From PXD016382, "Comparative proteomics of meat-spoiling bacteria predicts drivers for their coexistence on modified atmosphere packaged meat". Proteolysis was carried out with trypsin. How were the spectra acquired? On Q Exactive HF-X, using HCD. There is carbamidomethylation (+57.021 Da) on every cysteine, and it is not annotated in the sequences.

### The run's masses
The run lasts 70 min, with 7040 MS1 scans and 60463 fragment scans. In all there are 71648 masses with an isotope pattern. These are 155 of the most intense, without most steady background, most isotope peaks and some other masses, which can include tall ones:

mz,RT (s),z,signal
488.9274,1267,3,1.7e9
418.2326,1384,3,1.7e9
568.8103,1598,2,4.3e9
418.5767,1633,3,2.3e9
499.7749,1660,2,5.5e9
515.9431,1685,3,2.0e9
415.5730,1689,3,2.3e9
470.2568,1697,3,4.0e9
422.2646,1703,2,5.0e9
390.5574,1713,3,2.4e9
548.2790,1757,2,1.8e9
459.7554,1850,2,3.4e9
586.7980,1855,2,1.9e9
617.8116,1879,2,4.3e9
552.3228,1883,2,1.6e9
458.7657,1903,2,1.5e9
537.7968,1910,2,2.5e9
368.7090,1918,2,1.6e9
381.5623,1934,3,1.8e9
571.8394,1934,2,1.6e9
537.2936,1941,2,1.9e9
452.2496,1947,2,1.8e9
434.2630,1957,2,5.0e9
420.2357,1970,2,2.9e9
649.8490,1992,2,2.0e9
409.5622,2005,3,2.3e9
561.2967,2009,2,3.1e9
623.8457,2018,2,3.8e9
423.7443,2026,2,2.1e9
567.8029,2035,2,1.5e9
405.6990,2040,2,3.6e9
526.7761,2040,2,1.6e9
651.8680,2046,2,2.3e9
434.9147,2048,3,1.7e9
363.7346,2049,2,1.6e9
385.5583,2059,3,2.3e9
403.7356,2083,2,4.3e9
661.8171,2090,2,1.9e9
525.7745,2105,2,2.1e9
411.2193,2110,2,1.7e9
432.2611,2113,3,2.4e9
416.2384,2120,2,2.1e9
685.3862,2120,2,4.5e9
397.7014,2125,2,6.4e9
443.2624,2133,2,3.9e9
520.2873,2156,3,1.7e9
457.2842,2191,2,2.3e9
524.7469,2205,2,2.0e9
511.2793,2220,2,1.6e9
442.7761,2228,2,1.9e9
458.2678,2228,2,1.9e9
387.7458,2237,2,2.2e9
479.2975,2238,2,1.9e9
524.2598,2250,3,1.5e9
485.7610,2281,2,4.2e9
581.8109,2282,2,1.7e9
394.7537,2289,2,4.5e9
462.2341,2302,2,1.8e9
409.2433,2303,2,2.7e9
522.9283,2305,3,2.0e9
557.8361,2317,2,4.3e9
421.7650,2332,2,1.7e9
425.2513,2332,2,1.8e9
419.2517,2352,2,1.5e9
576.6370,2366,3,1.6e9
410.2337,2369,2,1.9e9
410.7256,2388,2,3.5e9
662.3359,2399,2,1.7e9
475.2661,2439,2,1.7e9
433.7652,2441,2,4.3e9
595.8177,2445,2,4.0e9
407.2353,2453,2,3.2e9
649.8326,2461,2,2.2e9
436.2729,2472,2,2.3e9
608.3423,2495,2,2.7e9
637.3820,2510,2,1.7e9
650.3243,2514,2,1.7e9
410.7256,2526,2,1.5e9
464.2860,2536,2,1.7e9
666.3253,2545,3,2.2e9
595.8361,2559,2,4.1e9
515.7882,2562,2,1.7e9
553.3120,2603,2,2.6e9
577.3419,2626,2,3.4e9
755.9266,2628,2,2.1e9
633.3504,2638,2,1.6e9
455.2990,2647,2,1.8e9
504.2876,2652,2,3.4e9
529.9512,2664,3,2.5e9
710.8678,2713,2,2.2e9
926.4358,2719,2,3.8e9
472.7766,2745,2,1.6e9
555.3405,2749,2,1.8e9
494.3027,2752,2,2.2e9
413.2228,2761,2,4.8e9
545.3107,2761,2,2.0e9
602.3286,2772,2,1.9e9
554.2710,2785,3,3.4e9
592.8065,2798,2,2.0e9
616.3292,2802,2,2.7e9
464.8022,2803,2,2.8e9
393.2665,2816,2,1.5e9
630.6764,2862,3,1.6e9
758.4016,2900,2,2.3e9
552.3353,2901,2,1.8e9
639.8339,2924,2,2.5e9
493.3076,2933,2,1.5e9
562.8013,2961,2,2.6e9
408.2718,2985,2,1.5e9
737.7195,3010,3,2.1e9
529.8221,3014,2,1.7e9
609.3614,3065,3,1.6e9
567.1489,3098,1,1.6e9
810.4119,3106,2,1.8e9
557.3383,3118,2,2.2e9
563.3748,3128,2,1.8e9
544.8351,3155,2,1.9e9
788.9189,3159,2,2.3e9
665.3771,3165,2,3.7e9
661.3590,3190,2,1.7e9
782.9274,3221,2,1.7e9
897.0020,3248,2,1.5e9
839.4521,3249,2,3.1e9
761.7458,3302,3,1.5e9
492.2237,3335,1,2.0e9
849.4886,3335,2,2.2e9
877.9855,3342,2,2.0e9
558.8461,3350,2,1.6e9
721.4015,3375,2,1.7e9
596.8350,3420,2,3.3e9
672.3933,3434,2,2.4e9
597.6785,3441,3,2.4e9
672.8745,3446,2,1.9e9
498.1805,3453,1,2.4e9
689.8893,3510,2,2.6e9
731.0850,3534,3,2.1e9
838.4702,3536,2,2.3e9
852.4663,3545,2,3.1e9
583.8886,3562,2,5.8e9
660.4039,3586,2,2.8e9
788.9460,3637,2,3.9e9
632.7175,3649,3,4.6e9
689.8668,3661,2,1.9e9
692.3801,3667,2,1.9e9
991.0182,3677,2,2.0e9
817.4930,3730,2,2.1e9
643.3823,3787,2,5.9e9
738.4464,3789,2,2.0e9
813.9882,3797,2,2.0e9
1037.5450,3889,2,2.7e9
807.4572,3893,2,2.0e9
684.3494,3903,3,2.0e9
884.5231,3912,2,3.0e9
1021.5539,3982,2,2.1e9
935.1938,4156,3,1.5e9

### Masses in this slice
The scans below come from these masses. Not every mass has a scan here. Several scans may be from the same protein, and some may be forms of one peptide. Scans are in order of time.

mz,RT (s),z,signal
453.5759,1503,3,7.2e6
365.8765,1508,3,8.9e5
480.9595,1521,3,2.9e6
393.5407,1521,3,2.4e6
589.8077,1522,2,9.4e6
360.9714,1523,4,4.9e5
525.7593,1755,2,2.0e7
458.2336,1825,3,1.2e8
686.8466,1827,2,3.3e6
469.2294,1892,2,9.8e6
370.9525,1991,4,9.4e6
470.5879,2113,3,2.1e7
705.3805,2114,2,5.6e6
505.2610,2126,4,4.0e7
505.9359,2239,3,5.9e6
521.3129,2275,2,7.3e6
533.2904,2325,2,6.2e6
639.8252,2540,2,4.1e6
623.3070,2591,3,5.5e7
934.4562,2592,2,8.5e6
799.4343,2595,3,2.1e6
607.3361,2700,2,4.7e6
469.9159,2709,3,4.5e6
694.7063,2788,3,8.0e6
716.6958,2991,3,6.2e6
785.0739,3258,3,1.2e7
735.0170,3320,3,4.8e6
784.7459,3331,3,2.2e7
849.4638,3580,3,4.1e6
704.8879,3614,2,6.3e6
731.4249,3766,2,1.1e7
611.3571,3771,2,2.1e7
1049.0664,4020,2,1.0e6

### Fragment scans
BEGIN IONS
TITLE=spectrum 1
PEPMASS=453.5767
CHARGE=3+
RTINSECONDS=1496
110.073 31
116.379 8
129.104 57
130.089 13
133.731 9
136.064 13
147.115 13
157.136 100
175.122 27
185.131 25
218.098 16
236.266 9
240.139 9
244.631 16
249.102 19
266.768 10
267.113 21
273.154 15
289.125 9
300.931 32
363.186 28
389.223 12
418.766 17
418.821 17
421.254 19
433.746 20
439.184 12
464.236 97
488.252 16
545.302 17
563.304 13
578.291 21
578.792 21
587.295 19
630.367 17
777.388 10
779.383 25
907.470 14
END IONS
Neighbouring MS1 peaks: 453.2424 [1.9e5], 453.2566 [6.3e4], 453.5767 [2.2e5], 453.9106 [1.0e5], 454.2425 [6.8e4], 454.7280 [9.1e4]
Peptide candidates:
#1 AIEHKDTVTMGR as its M+1 isotope - 99%
From: Adenylosuccinate lyase (CNY62_09015, A0A1D2LXH2)
Ions assigned: immonium H (110.073); a2 (157.136); y1 (175.122); b2 (185.131); int(EH-18) (249.102); int(EH) (267.113); y5-18^2 (273.154); y3 (363.186); y4 (464.236); y5 (563.304); y10-18^2 (578.291); y10-18^2 13C (578.792); y10^2 (587.295); y7 (779.383); y8 (907.470)

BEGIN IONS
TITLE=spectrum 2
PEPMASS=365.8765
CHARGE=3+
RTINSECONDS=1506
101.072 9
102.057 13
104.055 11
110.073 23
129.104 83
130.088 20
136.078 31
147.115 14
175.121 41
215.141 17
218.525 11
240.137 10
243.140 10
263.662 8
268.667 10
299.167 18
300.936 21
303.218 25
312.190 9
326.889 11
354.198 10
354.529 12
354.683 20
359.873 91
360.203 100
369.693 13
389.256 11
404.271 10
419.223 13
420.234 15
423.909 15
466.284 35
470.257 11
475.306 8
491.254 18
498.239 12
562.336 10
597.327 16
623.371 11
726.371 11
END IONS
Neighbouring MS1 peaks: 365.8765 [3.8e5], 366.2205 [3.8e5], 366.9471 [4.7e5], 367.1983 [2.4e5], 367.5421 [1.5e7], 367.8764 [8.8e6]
Peptide candidates:
#1 QKIEMYKR - 99%
From: Transcription-repair-coupling factor (mfd, A0A291C1A7)
Ions assigned: a1 (101.072); immonium E (102.057); immonium M (104.055); immonium Y (136.078); y1 (175.121); b2-17 (240.137); y4^2 (299.167); y2 (303.218); y5-18^2 (354.683); p-18^3 (359.873); p-17^3 (360.203); y6^2 (420.234); y3 (466.284); y4 (597.327); y5 (726.371)

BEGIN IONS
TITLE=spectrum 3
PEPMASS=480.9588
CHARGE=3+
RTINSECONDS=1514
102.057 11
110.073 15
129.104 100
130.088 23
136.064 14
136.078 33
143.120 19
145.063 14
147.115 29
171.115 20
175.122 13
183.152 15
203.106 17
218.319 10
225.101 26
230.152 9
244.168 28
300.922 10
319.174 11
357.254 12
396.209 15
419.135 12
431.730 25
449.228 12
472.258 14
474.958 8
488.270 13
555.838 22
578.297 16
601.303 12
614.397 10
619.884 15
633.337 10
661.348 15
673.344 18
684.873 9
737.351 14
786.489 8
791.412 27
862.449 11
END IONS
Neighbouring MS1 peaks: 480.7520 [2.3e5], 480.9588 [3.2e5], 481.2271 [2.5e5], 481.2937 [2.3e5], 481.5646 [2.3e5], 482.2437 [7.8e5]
Peptide candidates:
#1 TTKPINTAEKPIK - 90%
From: beta-N-acetylhexosaminidase (CNY62_00435, A0A1D2LK72)
Ions assigned: immonium E (102.057); y1-18 (129.104); y1-17 (130.088); y1 (147.115); b2 (203.106); y3 (357.254); p-18^3 (474.958); y10^2 (555.838); y5 (614.397); y11^2 (619.884); y7 (786.489)

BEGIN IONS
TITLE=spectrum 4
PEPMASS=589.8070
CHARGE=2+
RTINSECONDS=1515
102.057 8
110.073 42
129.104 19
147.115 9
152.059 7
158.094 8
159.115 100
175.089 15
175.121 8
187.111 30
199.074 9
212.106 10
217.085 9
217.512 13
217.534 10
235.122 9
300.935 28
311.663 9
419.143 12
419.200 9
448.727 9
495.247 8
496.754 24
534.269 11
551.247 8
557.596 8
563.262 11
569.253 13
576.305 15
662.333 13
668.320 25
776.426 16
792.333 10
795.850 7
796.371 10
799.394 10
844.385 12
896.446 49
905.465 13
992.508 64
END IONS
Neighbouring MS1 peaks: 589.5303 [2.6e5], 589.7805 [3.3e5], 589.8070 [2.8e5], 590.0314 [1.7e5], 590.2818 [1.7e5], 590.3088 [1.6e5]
Peptide candidates:
#1 SVSESLGDEKK - 99%
From: Adenylosuccinate lyase (CNY62_09015, A0A1D2LXH2)
Ions assigned: immonium E (102.057); y1-18 (129.104); y1 (147.115); a2 (159.115); b2 (187.111); y9^2 (496.754); y5 (576.305); y7 (776.426); y8 (905.465); y9 (992.508)

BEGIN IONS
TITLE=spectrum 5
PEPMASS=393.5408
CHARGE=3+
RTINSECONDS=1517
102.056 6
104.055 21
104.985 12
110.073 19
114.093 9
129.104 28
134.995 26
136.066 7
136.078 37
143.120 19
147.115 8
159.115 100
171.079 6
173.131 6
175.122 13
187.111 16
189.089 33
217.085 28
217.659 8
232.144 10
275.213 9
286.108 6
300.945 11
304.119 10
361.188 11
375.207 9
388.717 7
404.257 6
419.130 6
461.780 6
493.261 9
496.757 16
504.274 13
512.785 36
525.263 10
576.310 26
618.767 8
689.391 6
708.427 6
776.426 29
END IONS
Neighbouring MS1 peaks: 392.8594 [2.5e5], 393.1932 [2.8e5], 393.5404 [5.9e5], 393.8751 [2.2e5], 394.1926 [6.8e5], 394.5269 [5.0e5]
Same neutral mass as scan 4, in a different charge state and at about the same time. Shared peaks include that scan's b2, y1, y5, y7 and y9^2.
Peptide candidates:
#1 SVSESLGDEKK - 99%
From: Adenylosuccinate lyase (CNY62_09015, A0A1D2LXH2)
Ions assigned: immonium E (102.056); y1-18 (129.104); y1 (147.115); a2 (159.115); b2 (187.111); y2 (275.213); int(SES-18) (286.108); int(SES) (304.119); y7^2 (388.717); y3 (404.257); y9^2 (496.757); y5 (576.310); y6 (689.391); y7 (776.426)

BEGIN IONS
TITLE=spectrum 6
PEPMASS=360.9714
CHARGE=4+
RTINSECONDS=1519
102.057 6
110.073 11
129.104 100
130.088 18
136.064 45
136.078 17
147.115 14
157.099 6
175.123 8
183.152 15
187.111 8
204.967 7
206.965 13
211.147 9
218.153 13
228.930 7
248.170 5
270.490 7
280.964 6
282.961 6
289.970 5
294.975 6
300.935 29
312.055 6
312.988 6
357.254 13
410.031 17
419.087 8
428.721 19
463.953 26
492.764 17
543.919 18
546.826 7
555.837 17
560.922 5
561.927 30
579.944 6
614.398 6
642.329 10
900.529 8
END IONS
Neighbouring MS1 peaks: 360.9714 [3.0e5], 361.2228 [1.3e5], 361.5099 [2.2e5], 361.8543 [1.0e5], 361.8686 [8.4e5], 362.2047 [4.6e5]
The same neutral mass as scan 3, at another charge and at about the same time. Recurring here: scan 3's y1, y3, y5 and y10^2.
Peptide candidates:
#1 TTKPINTAEKPIK - 90%
From: beta-N-acetylhexosaminidase (CNY62_00435, A0A1D2LK72)
Ions assigned: immonium E (102.057); y1-18 (129.104); y1-17 (130.088); y1 (147.115); b3-18^2 (157.099); y3 (357.254); y10^2 (555.837); y5 (614.398); y8 (900.529)

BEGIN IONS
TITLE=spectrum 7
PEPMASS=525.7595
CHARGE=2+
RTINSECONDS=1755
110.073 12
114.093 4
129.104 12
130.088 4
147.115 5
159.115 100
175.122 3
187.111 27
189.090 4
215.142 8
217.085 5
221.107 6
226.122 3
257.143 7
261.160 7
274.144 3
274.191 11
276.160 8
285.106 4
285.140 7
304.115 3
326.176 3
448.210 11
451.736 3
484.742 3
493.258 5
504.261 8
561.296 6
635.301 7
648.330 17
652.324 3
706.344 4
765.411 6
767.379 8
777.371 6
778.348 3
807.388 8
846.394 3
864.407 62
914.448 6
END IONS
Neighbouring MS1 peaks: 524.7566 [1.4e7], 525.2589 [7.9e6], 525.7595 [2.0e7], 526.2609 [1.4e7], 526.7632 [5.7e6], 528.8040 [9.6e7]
Compared with scan 4, the neutral mass is about 128.10 Da lighter. Shared peaks include that scan's b2 and y1. Shifted by that mass: that scan's y5 to 448.210 (y4 here), y7 to 648.330 (y6 here), y8 to 777.371 (y7 here), y9 to 864.407 (y8 here).
Peptide candidates:
#1 SVSESLGDEK - 99%
From: Adenylosuccinate lyase (CNY62_09015, A0A1D2LXH2)
Ions assigned: y1-18 (129.104); y1-17 (130.088); y1 (147.115); a2 (159.115); b2 (187.111); int(SE-28) (189.090); int(SE) (217.085); b3 (274.144); y2 (276.160); y4 (448.210); y5 (561.296); y6 (648.330); y7 (777.371); y8-18 (846.394); y8 (864.407)

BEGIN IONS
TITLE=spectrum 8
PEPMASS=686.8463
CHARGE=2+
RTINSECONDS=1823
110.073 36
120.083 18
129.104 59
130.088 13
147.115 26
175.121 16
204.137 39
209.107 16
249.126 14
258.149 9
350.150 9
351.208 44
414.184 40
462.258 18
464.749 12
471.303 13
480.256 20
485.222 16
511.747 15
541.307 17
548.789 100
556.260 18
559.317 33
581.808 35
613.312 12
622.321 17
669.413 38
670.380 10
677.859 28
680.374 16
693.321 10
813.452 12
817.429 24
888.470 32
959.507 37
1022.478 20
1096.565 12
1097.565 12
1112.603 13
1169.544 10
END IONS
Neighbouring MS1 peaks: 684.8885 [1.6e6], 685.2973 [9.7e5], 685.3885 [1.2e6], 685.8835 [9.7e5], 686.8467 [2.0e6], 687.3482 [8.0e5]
Peptide candidates:
#1 FEHAAHTVEFGK - 99%
From: Adenylosuccinate lyase (CNY62_09015, A0A1D2LXH2)
Ions assigned: immonium H (110.073); immonium F (120.083); y1-18 (129.104); y1-17 (130.088); y1 (147.115); y2 (204.137); int(HA) (209.107); a2 (249.126); y3 (351.208); b3 (414.184); y9^2 (480.256); b4 (485.222); b9^2 (511.747); y10^2 (548.789); b5 (556.260); y11^2 (613.312); y6 (680.374); b6 (693.321); y7 (817.429); y8 (888.470); y9 (959.507); b9 (1022.478); y10 (1096.565); y10 13C (1097.565); b10 (1169.544)

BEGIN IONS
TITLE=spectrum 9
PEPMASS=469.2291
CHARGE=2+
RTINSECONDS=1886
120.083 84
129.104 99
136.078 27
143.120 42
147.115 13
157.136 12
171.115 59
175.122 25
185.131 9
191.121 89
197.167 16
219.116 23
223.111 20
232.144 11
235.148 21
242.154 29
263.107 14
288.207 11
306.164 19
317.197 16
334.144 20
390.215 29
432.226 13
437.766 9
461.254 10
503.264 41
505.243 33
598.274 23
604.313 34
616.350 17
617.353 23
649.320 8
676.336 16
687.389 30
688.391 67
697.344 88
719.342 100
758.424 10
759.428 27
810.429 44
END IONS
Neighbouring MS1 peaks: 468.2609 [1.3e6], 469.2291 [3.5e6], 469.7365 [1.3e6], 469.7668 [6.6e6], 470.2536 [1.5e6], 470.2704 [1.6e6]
Peptide candidates:
#1 AFDVDSQR - 99%
From: Transcription-repair-coupling factor (mfd, A0A291C1A7)
Ions assigned: immonium F (120.083); y1 (175.122); a2 (191.121); b2 (219.116); b3 (334.144); y3 (390.215); y4 (505.243); y5 (604.313); y6 (719.342)

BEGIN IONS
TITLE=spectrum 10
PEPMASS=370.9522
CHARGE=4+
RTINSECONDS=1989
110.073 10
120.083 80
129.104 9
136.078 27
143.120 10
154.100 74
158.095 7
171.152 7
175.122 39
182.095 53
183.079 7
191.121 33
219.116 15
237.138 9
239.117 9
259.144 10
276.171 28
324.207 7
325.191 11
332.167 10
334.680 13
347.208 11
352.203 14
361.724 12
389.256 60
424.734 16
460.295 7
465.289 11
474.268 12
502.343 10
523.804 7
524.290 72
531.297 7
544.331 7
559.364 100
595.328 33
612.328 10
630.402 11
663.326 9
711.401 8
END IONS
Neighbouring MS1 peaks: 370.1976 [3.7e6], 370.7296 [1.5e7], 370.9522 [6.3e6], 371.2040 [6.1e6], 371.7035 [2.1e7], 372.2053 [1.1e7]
Peptide candidates:
#1 VGDYVVHVSHGVGR - 90%
From: Transcription-repair-coupling factor (mfd, A0A291C1A7)
Ions assigned: immonium H (110.073); a2 (129.104); immonium Y (136.078); y1-17 (158.095); y1 (175.122); y8^2 (424.734); y9^2 (474.268); y10^2 (523.804); y6 (612.328); y7 (711.401)

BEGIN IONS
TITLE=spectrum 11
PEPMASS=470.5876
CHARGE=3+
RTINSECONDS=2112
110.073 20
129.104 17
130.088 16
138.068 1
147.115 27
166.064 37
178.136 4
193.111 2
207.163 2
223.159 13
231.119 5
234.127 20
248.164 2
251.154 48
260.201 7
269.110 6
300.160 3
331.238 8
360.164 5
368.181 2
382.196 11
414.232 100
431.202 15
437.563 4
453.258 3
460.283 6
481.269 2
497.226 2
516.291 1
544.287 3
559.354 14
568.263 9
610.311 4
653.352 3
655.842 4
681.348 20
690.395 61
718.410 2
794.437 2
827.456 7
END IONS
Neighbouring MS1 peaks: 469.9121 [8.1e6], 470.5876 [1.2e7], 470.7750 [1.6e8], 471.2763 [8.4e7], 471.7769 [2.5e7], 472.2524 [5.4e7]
Peptide candidates:
#1 VPETHQIEDITK - 90%
From: beta-N-acetylhexosaminidase (CNY62_00435, A0A1D2LK72)
Ions assigned: immonium H (110.073); y1-17 (130.088); y1 (147.115); y2 (248.164); y11^2 (655.842); y6 (718.410)

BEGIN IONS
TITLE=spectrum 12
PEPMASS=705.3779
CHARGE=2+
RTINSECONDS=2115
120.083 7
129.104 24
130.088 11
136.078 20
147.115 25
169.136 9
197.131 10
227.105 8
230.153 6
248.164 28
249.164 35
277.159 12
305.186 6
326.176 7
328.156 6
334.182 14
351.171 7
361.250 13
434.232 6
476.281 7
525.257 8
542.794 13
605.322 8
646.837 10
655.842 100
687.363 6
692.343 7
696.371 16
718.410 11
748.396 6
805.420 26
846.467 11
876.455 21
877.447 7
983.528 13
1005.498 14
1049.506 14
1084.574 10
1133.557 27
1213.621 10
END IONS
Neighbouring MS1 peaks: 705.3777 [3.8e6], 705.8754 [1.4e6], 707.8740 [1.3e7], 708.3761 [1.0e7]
The same neutral mass as scan 11, at another charge and at about the same time. The peaks in common include scan 11's y1, y2, y6 and y11^2.
Peptide candidates:
#1 VPETHQIEDITK - 99%
From: beta-N-acetylhexosaminidase (CNY62_00435, A0A1D2LK72)
Ions assigned: y1-18 (129.104); y1-17 (130.088); y1 (147.115); a2 (169.136); b2 (197.131); int(PE) (227.105); y2-18 (230.153); y2 (248.164); b3 (326.176); int(PET) (328.156); y3 (361.250); y4 (476.281); b9^2 (525.257); y9^2 (542.794); y5 (605.322); y11-18^2 (646.837); y11^2 (655.842); b6 (692.343); p-18^2 (696.371); y6 (718.410); y7 (846.467); y8 (983.528); b9 (1049.506); y9 (1084.574); y10 (1213.621)
Probably co-isolated: LYGAEAGGSGIETGK, charge 2, m/z 705.35; its peaks: b2 (277.159); y3 (305.186); b3 (334.182); y4 (434.232); y8 (748.396); y9 (805.420); y10 (876.455); y11 (1005.498); y13 (1133.557)

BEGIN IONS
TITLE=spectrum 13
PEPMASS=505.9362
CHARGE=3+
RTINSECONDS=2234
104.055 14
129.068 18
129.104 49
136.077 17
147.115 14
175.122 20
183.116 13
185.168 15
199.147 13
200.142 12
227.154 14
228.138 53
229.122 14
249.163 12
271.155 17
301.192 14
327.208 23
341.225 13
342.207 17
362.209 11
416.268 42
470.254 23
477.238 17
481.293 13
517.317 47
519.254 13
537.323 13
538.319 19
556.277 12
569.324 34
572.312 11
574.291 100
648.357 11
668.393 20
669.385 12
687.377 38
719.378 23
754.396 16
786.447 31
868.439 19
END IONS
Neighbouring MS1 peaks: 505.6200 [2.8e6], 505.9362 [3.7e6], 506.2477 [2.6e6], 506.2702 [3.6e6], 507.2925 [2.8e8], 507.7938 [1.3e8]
Peptide candidates:
#1 RNPIGSENMTGLAR - 99%
From: Adenylosuccinate lyase (CNY62_09015, A0A1D2LXH2)
Ions assigned: immonium M (104.055); y1 (175.122); b2 (271.155); y4 (416.268); b4 (481.293); y5 (517.317); b5 (538.319); y6 (648.357); b7 (754.396); b8 (868.439)

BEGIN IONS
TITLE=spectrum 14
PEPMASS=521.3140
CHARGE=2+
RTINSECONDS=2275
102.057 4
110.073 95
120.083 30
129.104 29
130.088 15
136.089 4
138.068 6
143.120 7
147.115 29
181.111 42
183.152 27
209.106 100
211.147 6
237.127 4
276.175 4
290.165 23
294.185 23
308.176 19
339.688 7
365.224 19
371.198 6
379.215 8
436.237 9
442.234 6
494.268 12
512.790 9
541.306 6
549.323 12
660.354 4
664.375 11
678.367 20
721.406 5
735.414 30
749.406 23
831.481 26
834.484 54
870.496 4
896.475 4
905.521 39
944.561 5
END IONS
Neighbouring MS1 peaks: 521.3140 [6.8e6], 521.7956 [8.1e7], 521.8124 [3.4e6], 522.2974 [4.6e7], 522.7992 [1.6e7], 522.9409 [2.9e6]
Peptide candidates: no confident match

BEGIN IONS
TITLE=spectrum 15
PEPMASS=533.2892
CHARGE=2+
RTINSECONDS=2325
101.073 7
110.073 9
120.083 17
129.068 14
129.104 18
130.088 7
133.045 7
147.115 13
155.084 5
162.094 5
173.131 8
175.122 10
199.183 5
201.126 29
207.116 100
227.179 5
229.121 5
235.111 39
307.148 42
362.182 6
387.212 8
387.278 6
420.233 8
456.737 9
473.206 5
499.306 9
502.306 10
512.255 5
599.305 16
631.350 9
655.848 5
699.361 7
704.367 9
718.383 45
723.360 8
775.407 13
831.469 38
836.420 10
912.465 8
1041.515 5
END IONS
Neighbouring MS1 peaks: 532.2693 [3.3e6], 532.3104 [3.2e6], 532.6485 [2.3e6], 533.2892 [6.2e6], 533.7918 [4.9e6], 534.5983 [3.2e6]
Peptide candidates:
#1 SFLSEQQVK - 99%
From: Transcription-repair-coupling factor (mfd, A0A291C1A7)
Ions assigned: immonium Q (101.073); immonium F (120.083); y1-18 (129.104); y1-17 (130.088); y1 (147.115); int(LS-28) (173.131); int(LS) (201.126); a2 (207.116); b2 (235.111); int(SEQQ) (473.206); y4 (502.306); y5 (631.350); y6 (718.383); y7 (831.469)
Probably co-isolated: AGASLGVEHASDDVIR, charge 3, m/z 532.94; its peaks: b2 (129.068); y1 (175.122); y3 (387.278); y6 (704.367); y7 (775.407); y8 (912.465); y9 (1041.515)

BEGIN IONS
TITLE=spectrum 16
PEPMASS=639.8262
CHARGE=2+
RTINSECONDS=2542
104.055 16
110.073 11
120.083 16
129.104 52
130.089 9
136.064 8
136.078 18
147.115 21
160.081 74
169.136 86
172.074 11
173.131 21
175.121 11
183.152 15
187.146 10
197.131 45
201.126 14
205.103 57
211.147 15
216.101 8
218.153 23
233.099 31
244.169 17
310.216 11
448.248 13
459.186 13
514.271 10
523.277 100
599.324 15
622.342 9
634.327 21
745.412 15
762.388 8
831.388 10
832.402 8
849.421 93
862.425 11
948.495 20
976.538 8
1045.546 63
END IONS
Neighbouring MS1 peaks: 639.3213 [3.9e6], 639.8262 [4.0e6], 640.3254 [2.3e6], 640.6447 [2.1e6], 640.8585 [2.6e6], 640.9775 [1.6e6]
Peptide candidates:
#1 MTPVSQWTEAK as its M+1 isotope - 99%
From: Transcription-repair-coupling factor (mfd, A0A291C1A7)
Ions assigned: immonium M (104.055); y1-18 (129.104); y1-17 (130.089); y1 (147.115); int(PV-28) (169.136); int(PV) (197.131); y2-17 (201.126); a2 (205.103); int(SQ) (216.101); y2 (218.153); b2 (233.099); y4 (448.248); y9-18^2 (514.271); y9^2 (523.277); y5 (634.327); y6 (762.388); y7-17 (832.402); y7 (849.421); y8 (948.495); y9 (1045.546)

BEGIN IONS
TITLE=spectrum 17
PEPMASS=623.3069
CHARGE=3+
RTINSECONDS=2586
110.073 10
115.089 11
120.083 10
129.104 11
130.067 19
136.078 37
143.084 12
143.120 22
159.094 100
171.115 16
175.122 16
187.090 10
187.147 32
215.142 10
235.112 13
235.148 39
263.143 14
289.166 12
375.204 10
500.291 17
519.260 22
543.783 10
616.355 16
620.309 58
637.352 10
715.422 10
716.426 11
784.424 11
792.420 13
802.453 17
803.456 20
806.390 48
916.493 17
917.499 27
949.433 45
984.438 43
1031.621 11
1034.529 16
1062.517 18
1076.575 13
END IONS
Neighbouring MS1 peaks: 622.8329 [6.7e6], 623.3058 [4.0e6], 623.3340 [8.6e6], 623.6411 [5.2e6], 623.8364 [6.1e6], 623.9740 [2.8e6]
Peptide candidates:
#1 YTRPEMGNIWTTENR - 90%
From: Adenylosuccinate lyase (CNY62_09015, A0A1D2LXH2)
Ions assigned: immonium Y (136.078); immonium W (159.094); y1 (175.122); y2 (289.166); y4 (519.260); y5 (620.309); y6 (806.390); b8 (949.433); a9 (1034.529); b9 (1062.517)

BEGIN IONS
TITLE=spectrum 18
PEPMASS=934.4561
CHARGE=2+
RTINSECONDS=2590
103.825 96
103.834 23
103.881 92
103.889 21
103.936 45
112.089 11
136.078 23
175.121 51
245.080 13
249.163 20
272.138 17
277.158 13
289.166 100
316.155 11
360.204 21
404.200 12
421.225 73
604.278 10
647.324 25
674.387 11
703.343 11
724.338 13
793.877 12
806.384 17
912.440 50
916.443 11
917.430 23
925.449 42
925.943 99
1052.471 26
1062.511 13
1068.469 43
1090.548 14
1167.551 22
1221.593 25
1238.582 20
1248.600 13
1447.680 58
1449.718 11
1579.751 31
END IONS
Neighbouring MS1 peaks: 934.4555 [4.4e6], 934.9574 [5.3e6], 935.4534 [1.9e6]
The same neutral mass as scan 17, in a different charge state and at about the same time. Recurring here: that scan's b9, y1, y2 and y6.
Peptide candidates:
#1 YTRPEMGNIWTTENR - 99%
From: Adenylosuccinate lyase (CNY62_09015, A0A1D2LXH2)
Ions assigned: immonium R-17 (112.089); immonium Y (136.078); y1 (175.121); y2-17 (272.138); y2 (289.166); b3-17 (404.200); b3 (421.225); b5 (647.324); y12^2 (724.338); y13-17^2 (793.877); y6 (806.384); p-18^2 (925.449); p-17^2 (925.943); b9 (1062.511); y9 (1090.548); y10 (1221.593); b10 (1248.600); y12 (1447.680); b13 (1579.751)

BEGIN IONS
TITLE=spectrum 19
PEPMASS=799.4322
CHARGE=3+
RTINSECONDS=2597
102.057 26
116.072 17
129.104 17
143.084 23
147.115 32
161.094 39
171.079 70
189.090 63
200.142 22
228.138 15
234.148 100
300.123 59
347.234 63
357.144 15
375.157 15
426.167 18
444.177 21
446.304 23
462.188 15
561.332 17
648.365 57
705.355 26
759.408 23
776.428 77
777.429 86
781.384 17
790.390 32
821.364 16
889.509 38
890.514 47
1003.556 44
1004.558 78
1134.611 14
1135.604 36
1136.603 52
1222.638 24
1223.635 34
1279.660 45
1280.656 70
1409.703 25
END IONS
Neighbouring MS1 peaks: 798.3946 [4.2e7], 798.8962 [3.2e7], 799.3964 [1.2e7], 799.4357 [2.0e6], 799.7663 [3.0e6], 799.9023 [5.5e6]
Peptide candidates:
#1 QVIYVAHNLYQAQQVHESLR - 55%
#2 another sequence or form - 45%
From: Transcription-repair-coupling factor (mfd, A0A291C1A7), if the peptide is right
Ions assigned: a2 (200.142); b2 (228.138); y19^2 (1134.611)

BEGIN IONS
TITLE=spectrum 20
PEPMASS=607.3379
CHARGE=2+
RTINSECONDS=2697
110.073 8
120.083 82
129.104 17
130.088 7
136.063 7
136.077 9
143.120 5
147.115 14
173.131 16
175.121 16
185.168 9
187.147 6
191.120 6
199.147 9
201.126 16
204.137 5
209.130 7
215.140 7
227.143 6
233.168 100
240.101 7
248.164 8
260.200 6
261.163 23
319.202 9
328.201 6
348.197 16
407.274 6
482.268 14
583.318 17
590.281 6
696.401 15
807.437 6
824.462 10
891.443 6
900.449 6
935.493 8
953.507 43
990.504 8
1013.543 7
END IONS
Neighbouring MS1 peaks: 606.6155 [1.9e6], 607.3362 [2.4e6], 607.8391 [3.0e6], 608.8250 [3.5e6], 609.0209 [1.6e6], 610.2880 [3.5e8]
Peptide candidates:
#1 FIEQLTYATK - 99%
From: Transcription-repair-coupling factor (mfd, A0A291C1A7)
Ions assigned: immonium F (120.083); y1-18 (129.104); y1-17 (130.088); immonium Y (136.077); y1 (147.115); int(LT-28) (187.147); int(LT) (215.140); a2 (233.168); y2 (248.164); b2 (261.163); y3 (319.202); y4 (482.268); y5 (583.318); y6 (696.401); y7-17 (807.437); y7 (824.462); y8-18 (935.493); y8 (953.507)

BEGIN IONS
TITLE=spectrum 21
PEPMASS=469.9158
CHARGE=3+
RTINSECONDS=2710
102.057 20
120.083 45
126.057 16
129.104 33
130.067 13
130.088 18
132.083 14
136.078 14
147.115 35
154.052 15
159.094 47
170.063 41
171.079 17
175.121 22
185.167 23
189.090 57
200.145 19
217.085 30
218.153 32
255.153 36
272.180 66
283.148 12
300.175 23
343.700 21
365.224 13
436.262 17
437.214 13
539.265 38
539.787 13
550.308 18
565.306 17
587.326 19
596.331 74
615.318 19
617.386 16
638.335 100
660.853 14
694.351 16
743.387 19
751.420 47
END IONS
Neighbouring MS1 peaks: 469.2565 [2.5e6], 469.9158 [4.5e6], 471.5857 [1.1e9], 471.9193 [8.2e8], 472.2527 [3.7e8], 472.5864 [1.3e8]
Peptide candidates:
#1 SEIREVEEAFAK - 99%
From: Adenylosuccinate lyase (CNY62_09015, A0A1D2LXH2)
Ions assigned: immonium E (102.057); immonium F (120.083); y1-18 (129.104); y1-17 (130.088); y1 (147.115); a2 (189.090); b2 (217.085); y2 (218.153); y3 (365.224); y4 (436.262); y9^2 (539.787); y5 (565.306); y10-18^2 (587.326); y10^2 (596.331); b5 (615.318); y11^2 (660.853); y6 (694.351)

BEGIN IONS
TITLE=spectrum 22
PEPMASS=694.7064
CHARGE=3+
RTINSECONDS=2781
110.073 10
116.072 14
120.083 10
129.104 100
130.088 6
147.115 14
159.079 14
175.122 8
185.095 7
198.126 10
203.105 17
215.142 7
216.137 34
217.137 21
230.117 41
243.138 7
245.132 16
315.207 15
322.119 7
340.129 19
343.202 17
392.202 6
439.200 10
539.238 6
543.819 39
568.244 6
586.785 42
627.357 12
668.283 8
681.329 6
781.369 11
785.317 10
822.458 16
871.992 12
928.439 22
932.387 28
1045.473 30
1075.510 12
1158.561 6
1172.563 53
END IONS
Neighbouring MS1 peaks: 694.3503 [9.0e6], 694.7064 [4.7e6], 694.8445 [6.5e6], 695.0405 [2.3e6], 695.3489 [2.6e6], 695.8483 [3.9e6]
Peptide candidates:
#1 DSHVEIVTDTRPLTELEK - 90%
From: beta-N-acetylhexosaminidase (CNY62_00435, A0A1D2LK72)
Ions assigned: immonium H (110.073); y1-18 (129.104); y1-17 (130.088); y1 (147.115); b3-18 (322.119); b3 (340.129); b4 (439.200); y9^2 (543.819); b5 (568.244); b6 (681.329); y14^2 (822.458); y15^2 (871.992)

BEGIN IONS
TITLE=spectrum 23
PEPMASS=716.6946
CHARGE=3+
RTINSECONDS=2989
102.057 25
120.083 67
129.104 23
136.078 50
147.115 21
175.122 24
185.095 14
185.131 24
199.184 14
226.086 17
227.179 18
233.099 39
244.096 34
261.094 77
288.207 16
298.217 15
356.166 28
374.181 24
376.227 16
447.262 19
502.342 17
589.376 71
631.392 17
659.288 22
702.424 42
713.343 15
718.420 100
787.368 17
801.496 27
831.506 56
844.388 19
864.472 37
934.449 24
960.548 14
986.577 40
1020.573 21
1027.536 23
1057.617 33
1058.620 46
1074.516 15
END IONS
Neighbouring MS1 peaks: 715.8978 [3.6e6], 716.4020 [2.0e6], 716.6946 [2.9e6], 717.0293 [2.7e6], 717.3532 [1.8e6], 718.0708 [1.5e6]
Peptide candidates:
#1 VGYAHGQMTENELESTILR - 99%
From: Transcription-repair-coupling factor (mfd, A0A291C1A7)
Ions assigned: immonium E (102.057); a2 (129.104); immonium Y (136.078); y1 (175.122); y2 (288.207); y4 (502.342); y5 (589.376); b12^2 (659.288); b7 (713.343); y6 (718.420); y7 (831.506); b8 (844.388); y8 (960.548)
Probably co-isolated: EMIAGQVAALATQK, charge 2, m/z 715.90; its peaks: y1 (147.115); b2 (261.094); b3 (374.181); y3 (376.227); y4 (447.262); y7 (702.424); y8 (801.496); y10 (986.577); y11 (1057.617)

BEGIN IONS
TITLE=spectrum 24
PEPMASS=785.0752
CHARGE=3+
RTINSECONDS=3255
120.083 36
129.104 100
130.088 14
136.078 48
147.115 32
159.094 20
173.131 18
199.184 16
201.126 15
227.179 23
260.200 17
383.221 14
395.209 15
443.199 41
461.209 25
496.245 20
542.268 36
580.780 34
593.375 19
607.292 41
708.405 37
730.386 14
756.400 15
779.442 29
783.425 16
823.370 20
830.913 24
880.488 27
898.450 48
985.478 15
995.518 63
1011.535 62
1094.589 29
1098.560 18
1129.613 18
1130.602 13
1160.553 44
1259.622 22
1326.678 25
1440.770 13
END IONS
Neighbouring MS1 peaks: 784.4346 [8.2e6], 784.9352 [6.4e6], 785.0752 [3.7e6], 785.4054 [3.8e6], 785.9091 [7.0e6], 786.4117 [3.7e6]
Peptide candidates:
#1 WVHYGLTSTDVVDTAN(+0.98)GYLLK - 90%
From: Adenylosuccinate lyase (CNY62_09015, A0A1D2LXH2)
Ions assigned: y1-18 (129.104); y1-17 (130.088); immonium Y (136.078); y1 (147.115); immonium W (159.094); y2 (260.200); b10^2 (580.780); y5 (593.375); y6 (708.405); b6 (756.400); y7 (779.442); y8 (880.488); y9 (995.518); y10 (1094.589); b10 (1160.553); b11 (1259.622)

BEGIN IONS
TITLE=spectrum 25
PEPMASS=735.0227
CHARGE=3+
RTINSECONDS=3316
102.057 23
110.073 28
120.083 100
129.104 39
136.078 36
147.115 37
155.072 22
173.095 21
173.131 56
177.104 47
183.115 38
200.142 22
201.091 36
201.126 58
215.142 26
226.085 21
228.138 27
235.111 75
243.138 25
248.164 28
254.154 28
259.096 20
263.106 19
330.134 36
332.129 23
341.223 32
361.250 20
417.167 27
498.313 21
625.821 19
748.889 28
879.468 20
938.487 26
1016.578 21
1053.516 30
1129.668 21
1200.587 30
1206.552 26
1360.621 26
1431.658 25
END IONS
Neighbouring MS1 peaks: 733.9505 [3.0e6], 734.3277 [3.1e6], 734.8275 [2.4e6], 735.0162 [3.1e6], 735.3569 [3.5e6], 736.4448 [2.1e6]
Peptide candidates:
#1 LSAEEIEACFDYNYHLTK - 90%
From: Adenylosuccinate lyase (CNY62_09015, A0A1D2LXH2)
Ions assigned: immonium E (102.057); immonium H (110.073); immonium F (120.083); y1-18 (129.104); immonium Y (136.078); y1 (147.115); int(AE-28) (173.095); a2 (173.131); b2-18 (183.115); int(AE) (201.091); b2 (201.126); int(LT) (215.142); int(FD-28) (235.111); int(EI) (243.138); y2 (248.164); b3-18 (254.154); int(EE) (259.096); int(FD) (263.106); int(AEE) (330.134); y3 (361.250); int(SAEE) (417.167); y4 (498.313); y7 (938.487); y8 (1053.516); y9 (1200.587); y10 (1360.621); y11 (1431.658)

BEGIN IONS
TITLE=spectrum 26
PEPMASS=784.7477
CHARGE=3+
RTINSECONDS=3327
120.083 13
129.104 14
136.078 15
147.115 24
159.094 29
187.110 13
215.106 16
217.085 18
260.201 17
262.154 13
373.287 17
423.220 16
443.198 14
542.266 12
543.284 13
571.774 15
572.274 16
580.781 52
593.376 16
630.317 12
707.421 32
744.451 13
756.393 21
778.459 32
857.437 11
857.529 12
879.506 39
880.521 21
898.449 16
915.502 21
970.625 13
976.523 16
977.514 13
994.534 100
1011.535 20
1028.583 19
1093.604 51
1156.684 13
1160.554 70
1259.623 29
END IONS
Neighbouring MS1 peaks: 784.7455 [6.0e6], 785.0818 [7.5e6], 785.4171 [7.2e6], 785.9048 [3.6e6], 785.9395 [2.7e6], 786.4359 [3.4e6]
Compared with scan 24, the neutral mass is about 0.98 Da lighter. Recurring here: that scan's b6, b10, b10^2, b11, y1, y2 and y5. Moved by the same mass: that scan's y6 to 707.421, y7 to 778.459, y8 to 879.506, y9 to 994.534, y10 to 1093.604.
Peptide candidates:
#1 WVHYGLTSTDVVDTANGYLLK - 99%
From: Adenylosuccinate lyase (CNY62_09015, A0A1D2LXH2)
Ions assigned: y1-18 (129.104); immonium Y (136.078); y1 (147.115); immonium W (159.094); int(DV-28) (187.110); int(DV) (215.106); int(TD) (217.085); y2 (260.201); y3 (373.287); b3 (423.220); b10-18^2 (571.774); b10-18^2 13C (572.274); b10^2 (580.781); y5 (593.376); b11^2 (630.317); y6 (707.421); b6 (756.393); y7 (778.459); b7 (857.437); y8 (879.506); y9-18 (976.523); y9-17 (977.514); y9 (994.534); y10 (1093.604); b10 (1160.554); b11 (1259.623)

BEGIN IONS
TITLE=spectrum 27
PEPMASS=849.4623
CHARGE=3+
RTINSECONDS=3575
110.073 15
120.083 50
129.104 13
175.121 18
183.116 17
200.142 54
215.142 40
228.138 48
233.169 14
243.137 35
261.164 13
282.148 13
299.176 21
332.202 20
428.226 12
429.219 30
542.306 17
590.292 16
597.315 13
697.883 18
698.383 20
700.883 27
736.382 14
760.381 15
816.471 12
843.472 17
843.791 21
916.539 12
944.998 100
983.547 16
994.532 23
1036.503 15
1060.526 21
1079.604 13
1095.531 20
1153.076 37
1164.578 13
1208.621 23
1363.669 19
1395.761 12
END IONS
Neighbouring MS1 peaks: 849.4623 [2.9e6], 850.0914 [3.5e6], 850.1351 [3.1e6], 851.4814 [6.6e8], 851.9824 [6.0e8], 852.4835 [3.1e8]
Peptide candidates:
#1 QVAFLVPTTILAQQHYETMISR - 90%
From: Transcription-repair-coupling factor (mfd, A0A291C1A7)
Ions assigned: immonium H (110.073); immonium F (120.083); y1 (175.121); a2 (200.142); int(TI) (215.142); b2 (228.138); int(FL-28) (233.169); int(FL) (261.164); b3-17 (282.148); b3 (299.176); int(AFL) (332.202); b4-17 (429.219); b5-17 (542.306); y6 (736.382); p-17^3 (843.791); y16^2 (944.998); y17^2 (994.532); y8 (1036.503); y11 (1363.669)
Probably co-isolated: LEGQSNETIMHVLSTFYGVEHR, charge 3, m/z 849.76; its peaks: b2 (243.137); y5 (597.315); y6 (760.381); y9 (1095.531); y10 (1208.621)

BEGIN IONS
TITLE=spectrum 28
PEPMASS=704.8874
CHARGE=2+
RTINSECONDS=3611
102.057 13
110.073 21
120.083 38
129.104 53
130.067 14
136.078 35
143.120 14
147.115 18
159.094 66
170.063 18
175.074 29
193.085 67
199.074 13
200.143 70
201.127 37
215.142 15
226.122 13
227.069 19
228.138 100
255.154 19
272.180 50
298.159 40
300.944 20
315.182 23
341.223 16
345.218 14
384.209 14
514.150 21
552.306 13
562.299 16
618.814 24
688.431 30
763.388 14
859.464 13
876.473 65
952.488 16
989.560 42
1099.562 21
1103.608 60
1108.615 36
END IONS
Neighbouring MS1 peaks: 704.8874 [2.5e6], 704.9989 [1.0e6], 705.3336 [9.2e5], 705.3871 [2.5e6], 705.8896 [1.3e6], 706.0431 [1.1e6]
Peptide candidates:
#1 WKYDLGLINLSS - 99%
From: beta-N-acetylhexosaminidase (CNY62_00435, A0A1D2LK72)
Ions assigned: immonium Y (136.078); immonium W (159.094); y2-18 (175.074); y2 (193.085); b2-17 (298.159); int(LIN) (341.223); b9^2 (552.306); b6 (763.388); b7 (876.473); b8 (989.560); b9 (1103.608)

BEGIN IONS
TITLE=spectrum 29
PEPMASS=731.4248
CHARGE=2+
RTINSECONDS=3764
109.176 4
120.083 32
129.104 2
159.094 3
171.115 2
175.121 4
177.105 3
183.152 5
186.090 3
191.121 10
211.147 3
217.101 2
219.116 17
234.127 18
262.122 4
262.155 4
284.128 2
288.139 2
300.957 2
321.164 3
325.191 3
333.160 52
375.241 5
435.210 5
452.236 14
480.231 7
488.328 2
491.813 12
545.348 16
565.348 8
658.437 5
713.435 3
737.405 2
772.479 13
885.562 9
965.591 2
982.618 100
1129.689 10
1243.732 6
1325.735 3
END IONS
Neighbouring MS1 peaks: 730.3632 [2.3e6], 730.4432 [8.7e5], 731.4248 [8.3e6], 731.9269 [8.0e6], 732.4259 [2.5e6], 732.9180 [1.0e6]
Peptide candidates:
#1 FANFPINIGILSR - 99%
From: Transcription-repair-coupling factor (mfd, A0A291C1A7)
Ions assigned: immonium F (120.083); int(IG) (171.115); y1 (175.121); int(PI-28) (183.152); int(AN) (186.090); a2 (191.121); int(PI) (211.147); b2 (219.116); int(NF-28) (234.127); int(NF) (262.122); y2 (262.155); int(PIN) (325.191); b3 (333.160); y3 (375.241); a4 (452.236); b4 (480.231); y4 (488.328); y9^2 (491.813); y5 (545.348); y10^2 (565.348); y6 (658.437); y7 (772.479); y8 (885.562); y9-17 (965.591); y9 (982.618); y10 (1129.689); y11 (1243.732)

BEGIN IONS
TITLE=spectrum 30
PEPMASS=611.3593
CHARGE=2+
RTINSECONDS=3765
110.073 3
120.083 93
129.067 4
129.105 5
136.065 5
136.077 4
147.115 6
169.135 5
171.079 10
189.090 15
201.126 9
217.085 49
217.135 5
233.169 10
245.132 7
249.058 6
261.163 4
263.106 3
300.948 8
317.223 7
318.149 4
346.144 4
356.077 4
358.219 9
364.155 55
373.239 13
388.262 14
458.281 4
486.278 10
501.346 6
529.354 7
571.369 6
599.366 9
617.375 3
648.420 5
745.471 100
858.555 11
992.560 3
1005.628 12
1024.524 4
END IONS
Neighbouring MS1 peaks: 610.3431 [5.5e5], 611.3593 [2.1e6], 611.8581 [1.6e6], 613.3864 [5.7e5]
Peptide candidates:
#1 TDFLPFIAGIK - 99%
From: beta-N-acetylhexosaminidase (CNY62_00435, A0A1D2LK72)
Ions assigned: immonium F (120.083); int(AG) (129.067); y1-18 (129.105); y1 (147.115); a2 (189.090); b2 (217.085); int(PF-28) (217.135); int(FL-28) (233.169); int(PF) (245.132); int(FL) (261.163); int(DF) (263.106); y3 (317.223); b3-18 (346.144); int(FLP) (358.219); b3 (364.155); y7^2 (373.239); y4 (388.262); int(PFIAG) (486.278); y5 (501.346); int(PFIAGI) (599.366); y6 (648.420); y7 (745.471); y8 (858.555); y9 (1005.628)

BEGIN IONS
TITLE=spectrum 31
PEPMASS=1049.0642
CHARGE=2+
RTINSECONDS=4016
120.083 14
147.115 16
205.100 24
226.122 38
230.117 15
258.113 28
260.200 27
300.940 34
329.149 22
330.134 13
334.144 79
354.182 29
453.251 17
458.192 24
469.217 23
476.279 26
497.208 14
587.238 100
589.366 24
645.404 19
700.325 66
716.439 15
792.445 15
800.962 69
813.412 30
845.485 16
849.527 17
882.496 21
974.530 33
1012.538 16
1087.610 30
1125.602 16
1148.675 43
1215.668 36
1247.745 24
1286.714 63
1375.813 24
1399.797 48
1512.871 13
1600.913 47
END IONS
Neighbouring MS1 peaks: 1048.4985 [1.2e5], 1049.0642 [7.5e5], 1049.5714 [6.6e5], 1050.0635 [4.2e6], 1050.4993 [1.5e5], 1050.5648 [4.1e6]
Peptide candidates:
#1 FGEYPQQVADLFIISEIK - 99%
From: Transcription-repair-coupling factor (mfd, A0A291C1A7)
Ions assigned: immonium F (120.083); y1 (147.115); b2 (205.100); y2 (260.200); b3 (334.144); int(PQQ) (354.182); int(PQQV) (453.251); a4 (469.217); y4 (476.279); b4 (497.208); y5 (589.366); y14-17^2 (792.445); y14^2 (800.962); y7 (849.527); y15^2 (882.496); y10 (1148.675); y11 (1247.745); y12 (1375.813); y14 (1600.913)

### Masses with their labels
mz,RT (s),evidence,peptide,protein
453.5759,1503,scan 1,AIEHKDTVTMGR as its M+1 isotope,Adenylosuccinate lyase (A0A1D2LXH2)
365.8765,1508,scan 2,QKIEMYKR,mfd
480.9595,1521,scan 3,TTKPINTAEKPIK,beta-N-acetylhexosaminidase (A0A1D2LK72)
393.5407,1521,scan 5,SVSESLGDEKK,Adenylosuccinate lyase (A0A1D2LXH2)
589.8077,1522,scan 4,SVSESLGDEKK,Adenylosuccinate lyase (A0A1D2LXH2)
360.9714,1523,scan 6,TTKPINTAEKPIK,beta-N-acetylhexosaminidase (A0A1D2LK72)
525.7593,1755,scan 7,SVSESLGDEK,Adenylosuccinate lyase (A0A1D2LXH2)
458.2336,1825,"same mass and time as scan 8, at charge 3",FEHAAHTVEFGK,Adenylosuccinate lyase (A0A1D2LXH2)
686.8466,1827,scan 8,FEHAAHTVEFGK,Adenylosuccinate lyase (A0A1D2LXH2)
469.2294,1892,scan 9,AFDVDSQR,mfd
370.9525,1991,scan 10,VGDYVVHVSHGVGR,mfd
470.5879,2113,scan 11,VPETHQIEDITK,beta-N-acetylhexosaminidase (A0A1D2LK72)
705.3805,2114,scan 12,VPETHQIEDITK,beta-N-acetylhexosaminidase (A0A1D2LK72)
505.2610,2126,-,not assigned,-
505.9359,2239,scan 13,RNPIGSENMTGLAR,Adenylosuccinate lyase (A0A1D2LXH2)
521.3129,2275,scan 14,not assigned,-
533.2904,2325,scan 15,SFLSEQQVK,mfd
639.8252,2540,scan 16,MTPVSQWTEAK as its M+1 isotope,mfd
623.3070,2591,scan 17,YTRPEMGNIWTTENR,Adenylosuccinate lyase (A0A1D2LXH2)
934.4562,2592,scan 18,YTRPEMGNIWTTENR,Adenylosuccinate lyase (A0A1D2LXH2)
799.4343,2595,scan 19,QVIYVAHNLYQAQQVHESLR (uncertain),"mfd, if the peptide is right"
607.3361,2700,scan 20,FIEQLTYATK,mfd
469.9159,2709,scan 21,SEIREVEEAFAK,Adenylosuccinate lyase (A0A1D2LXH2)
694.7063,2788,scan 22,DSHVEIVTDTRPLTELEK,beta-N-acetylhexosaminidase (A0A1D2LK72)
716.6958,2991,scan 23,VGYAHGQMTENELESTILR,mfd
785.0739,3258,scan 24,WVHYGLTSTDVVDTAN(+0.98)GYLLK,Adenylosuccinate lyase (A0A1D2LXH2)
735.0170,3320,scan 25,LSAEEIEACFDYNYHLTK,Adenylosuccinate lyase (A0A1D2LXH2)
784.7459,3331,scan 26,WVHYGLTSTDVVDTANGYLLK,Adenylosuccinate lyase (A0A1D2LXH2)
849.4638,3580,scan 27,QVAFLVPTTILAQQHYETMISR,mfd
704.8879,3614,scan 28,WKYDLGLINLSS,beta-N-acetylhexosaminidase (A0A1D2LK72)
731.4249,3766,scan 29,FANFPINIGILSR,mfd
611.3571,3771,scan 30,TDFLPFIAGIK,beta-N-acetylhexosaminidase (A0A1D2LK72)
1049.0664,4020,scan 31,FGEYPQQVADLFIISEIK,mfd

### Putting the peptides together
- Scans 1, 4, 5, 7, 8, 13, 17, 18, 21, 24, 25 and 26: 9 peptides of Adenylosuccinate lyase (CNY62_09015, A0A1D2LXH2). These scans cover residues 5-19, 76-107, 128-139, 168-179, 246-257, 269-282 and 403-420 of its 433 residues.
- Scans 2, 9, 10, 15, 16, 20, 23, 27, 29 and 31: 10 peptides of Transcription-repair-coupling factor (mfd, A0A291C1A7). These scans cover residues 72-80, 129-139, 206-213, 502-515, 674-708, 861-879, 1043-1050, 1071-1088 and 1164-1173 of its 1177 residues. Scan 19 may belong here too.
- Scans 3, 6, 11, 12, 22, 28 and 30: 5 peptides of beta-N-acetylhexosaminidase (CNY62_00435, A0A1D2LK72). These scans cover residues 32-44, 83-94, 247-275 and 384-395 of its 395 residues.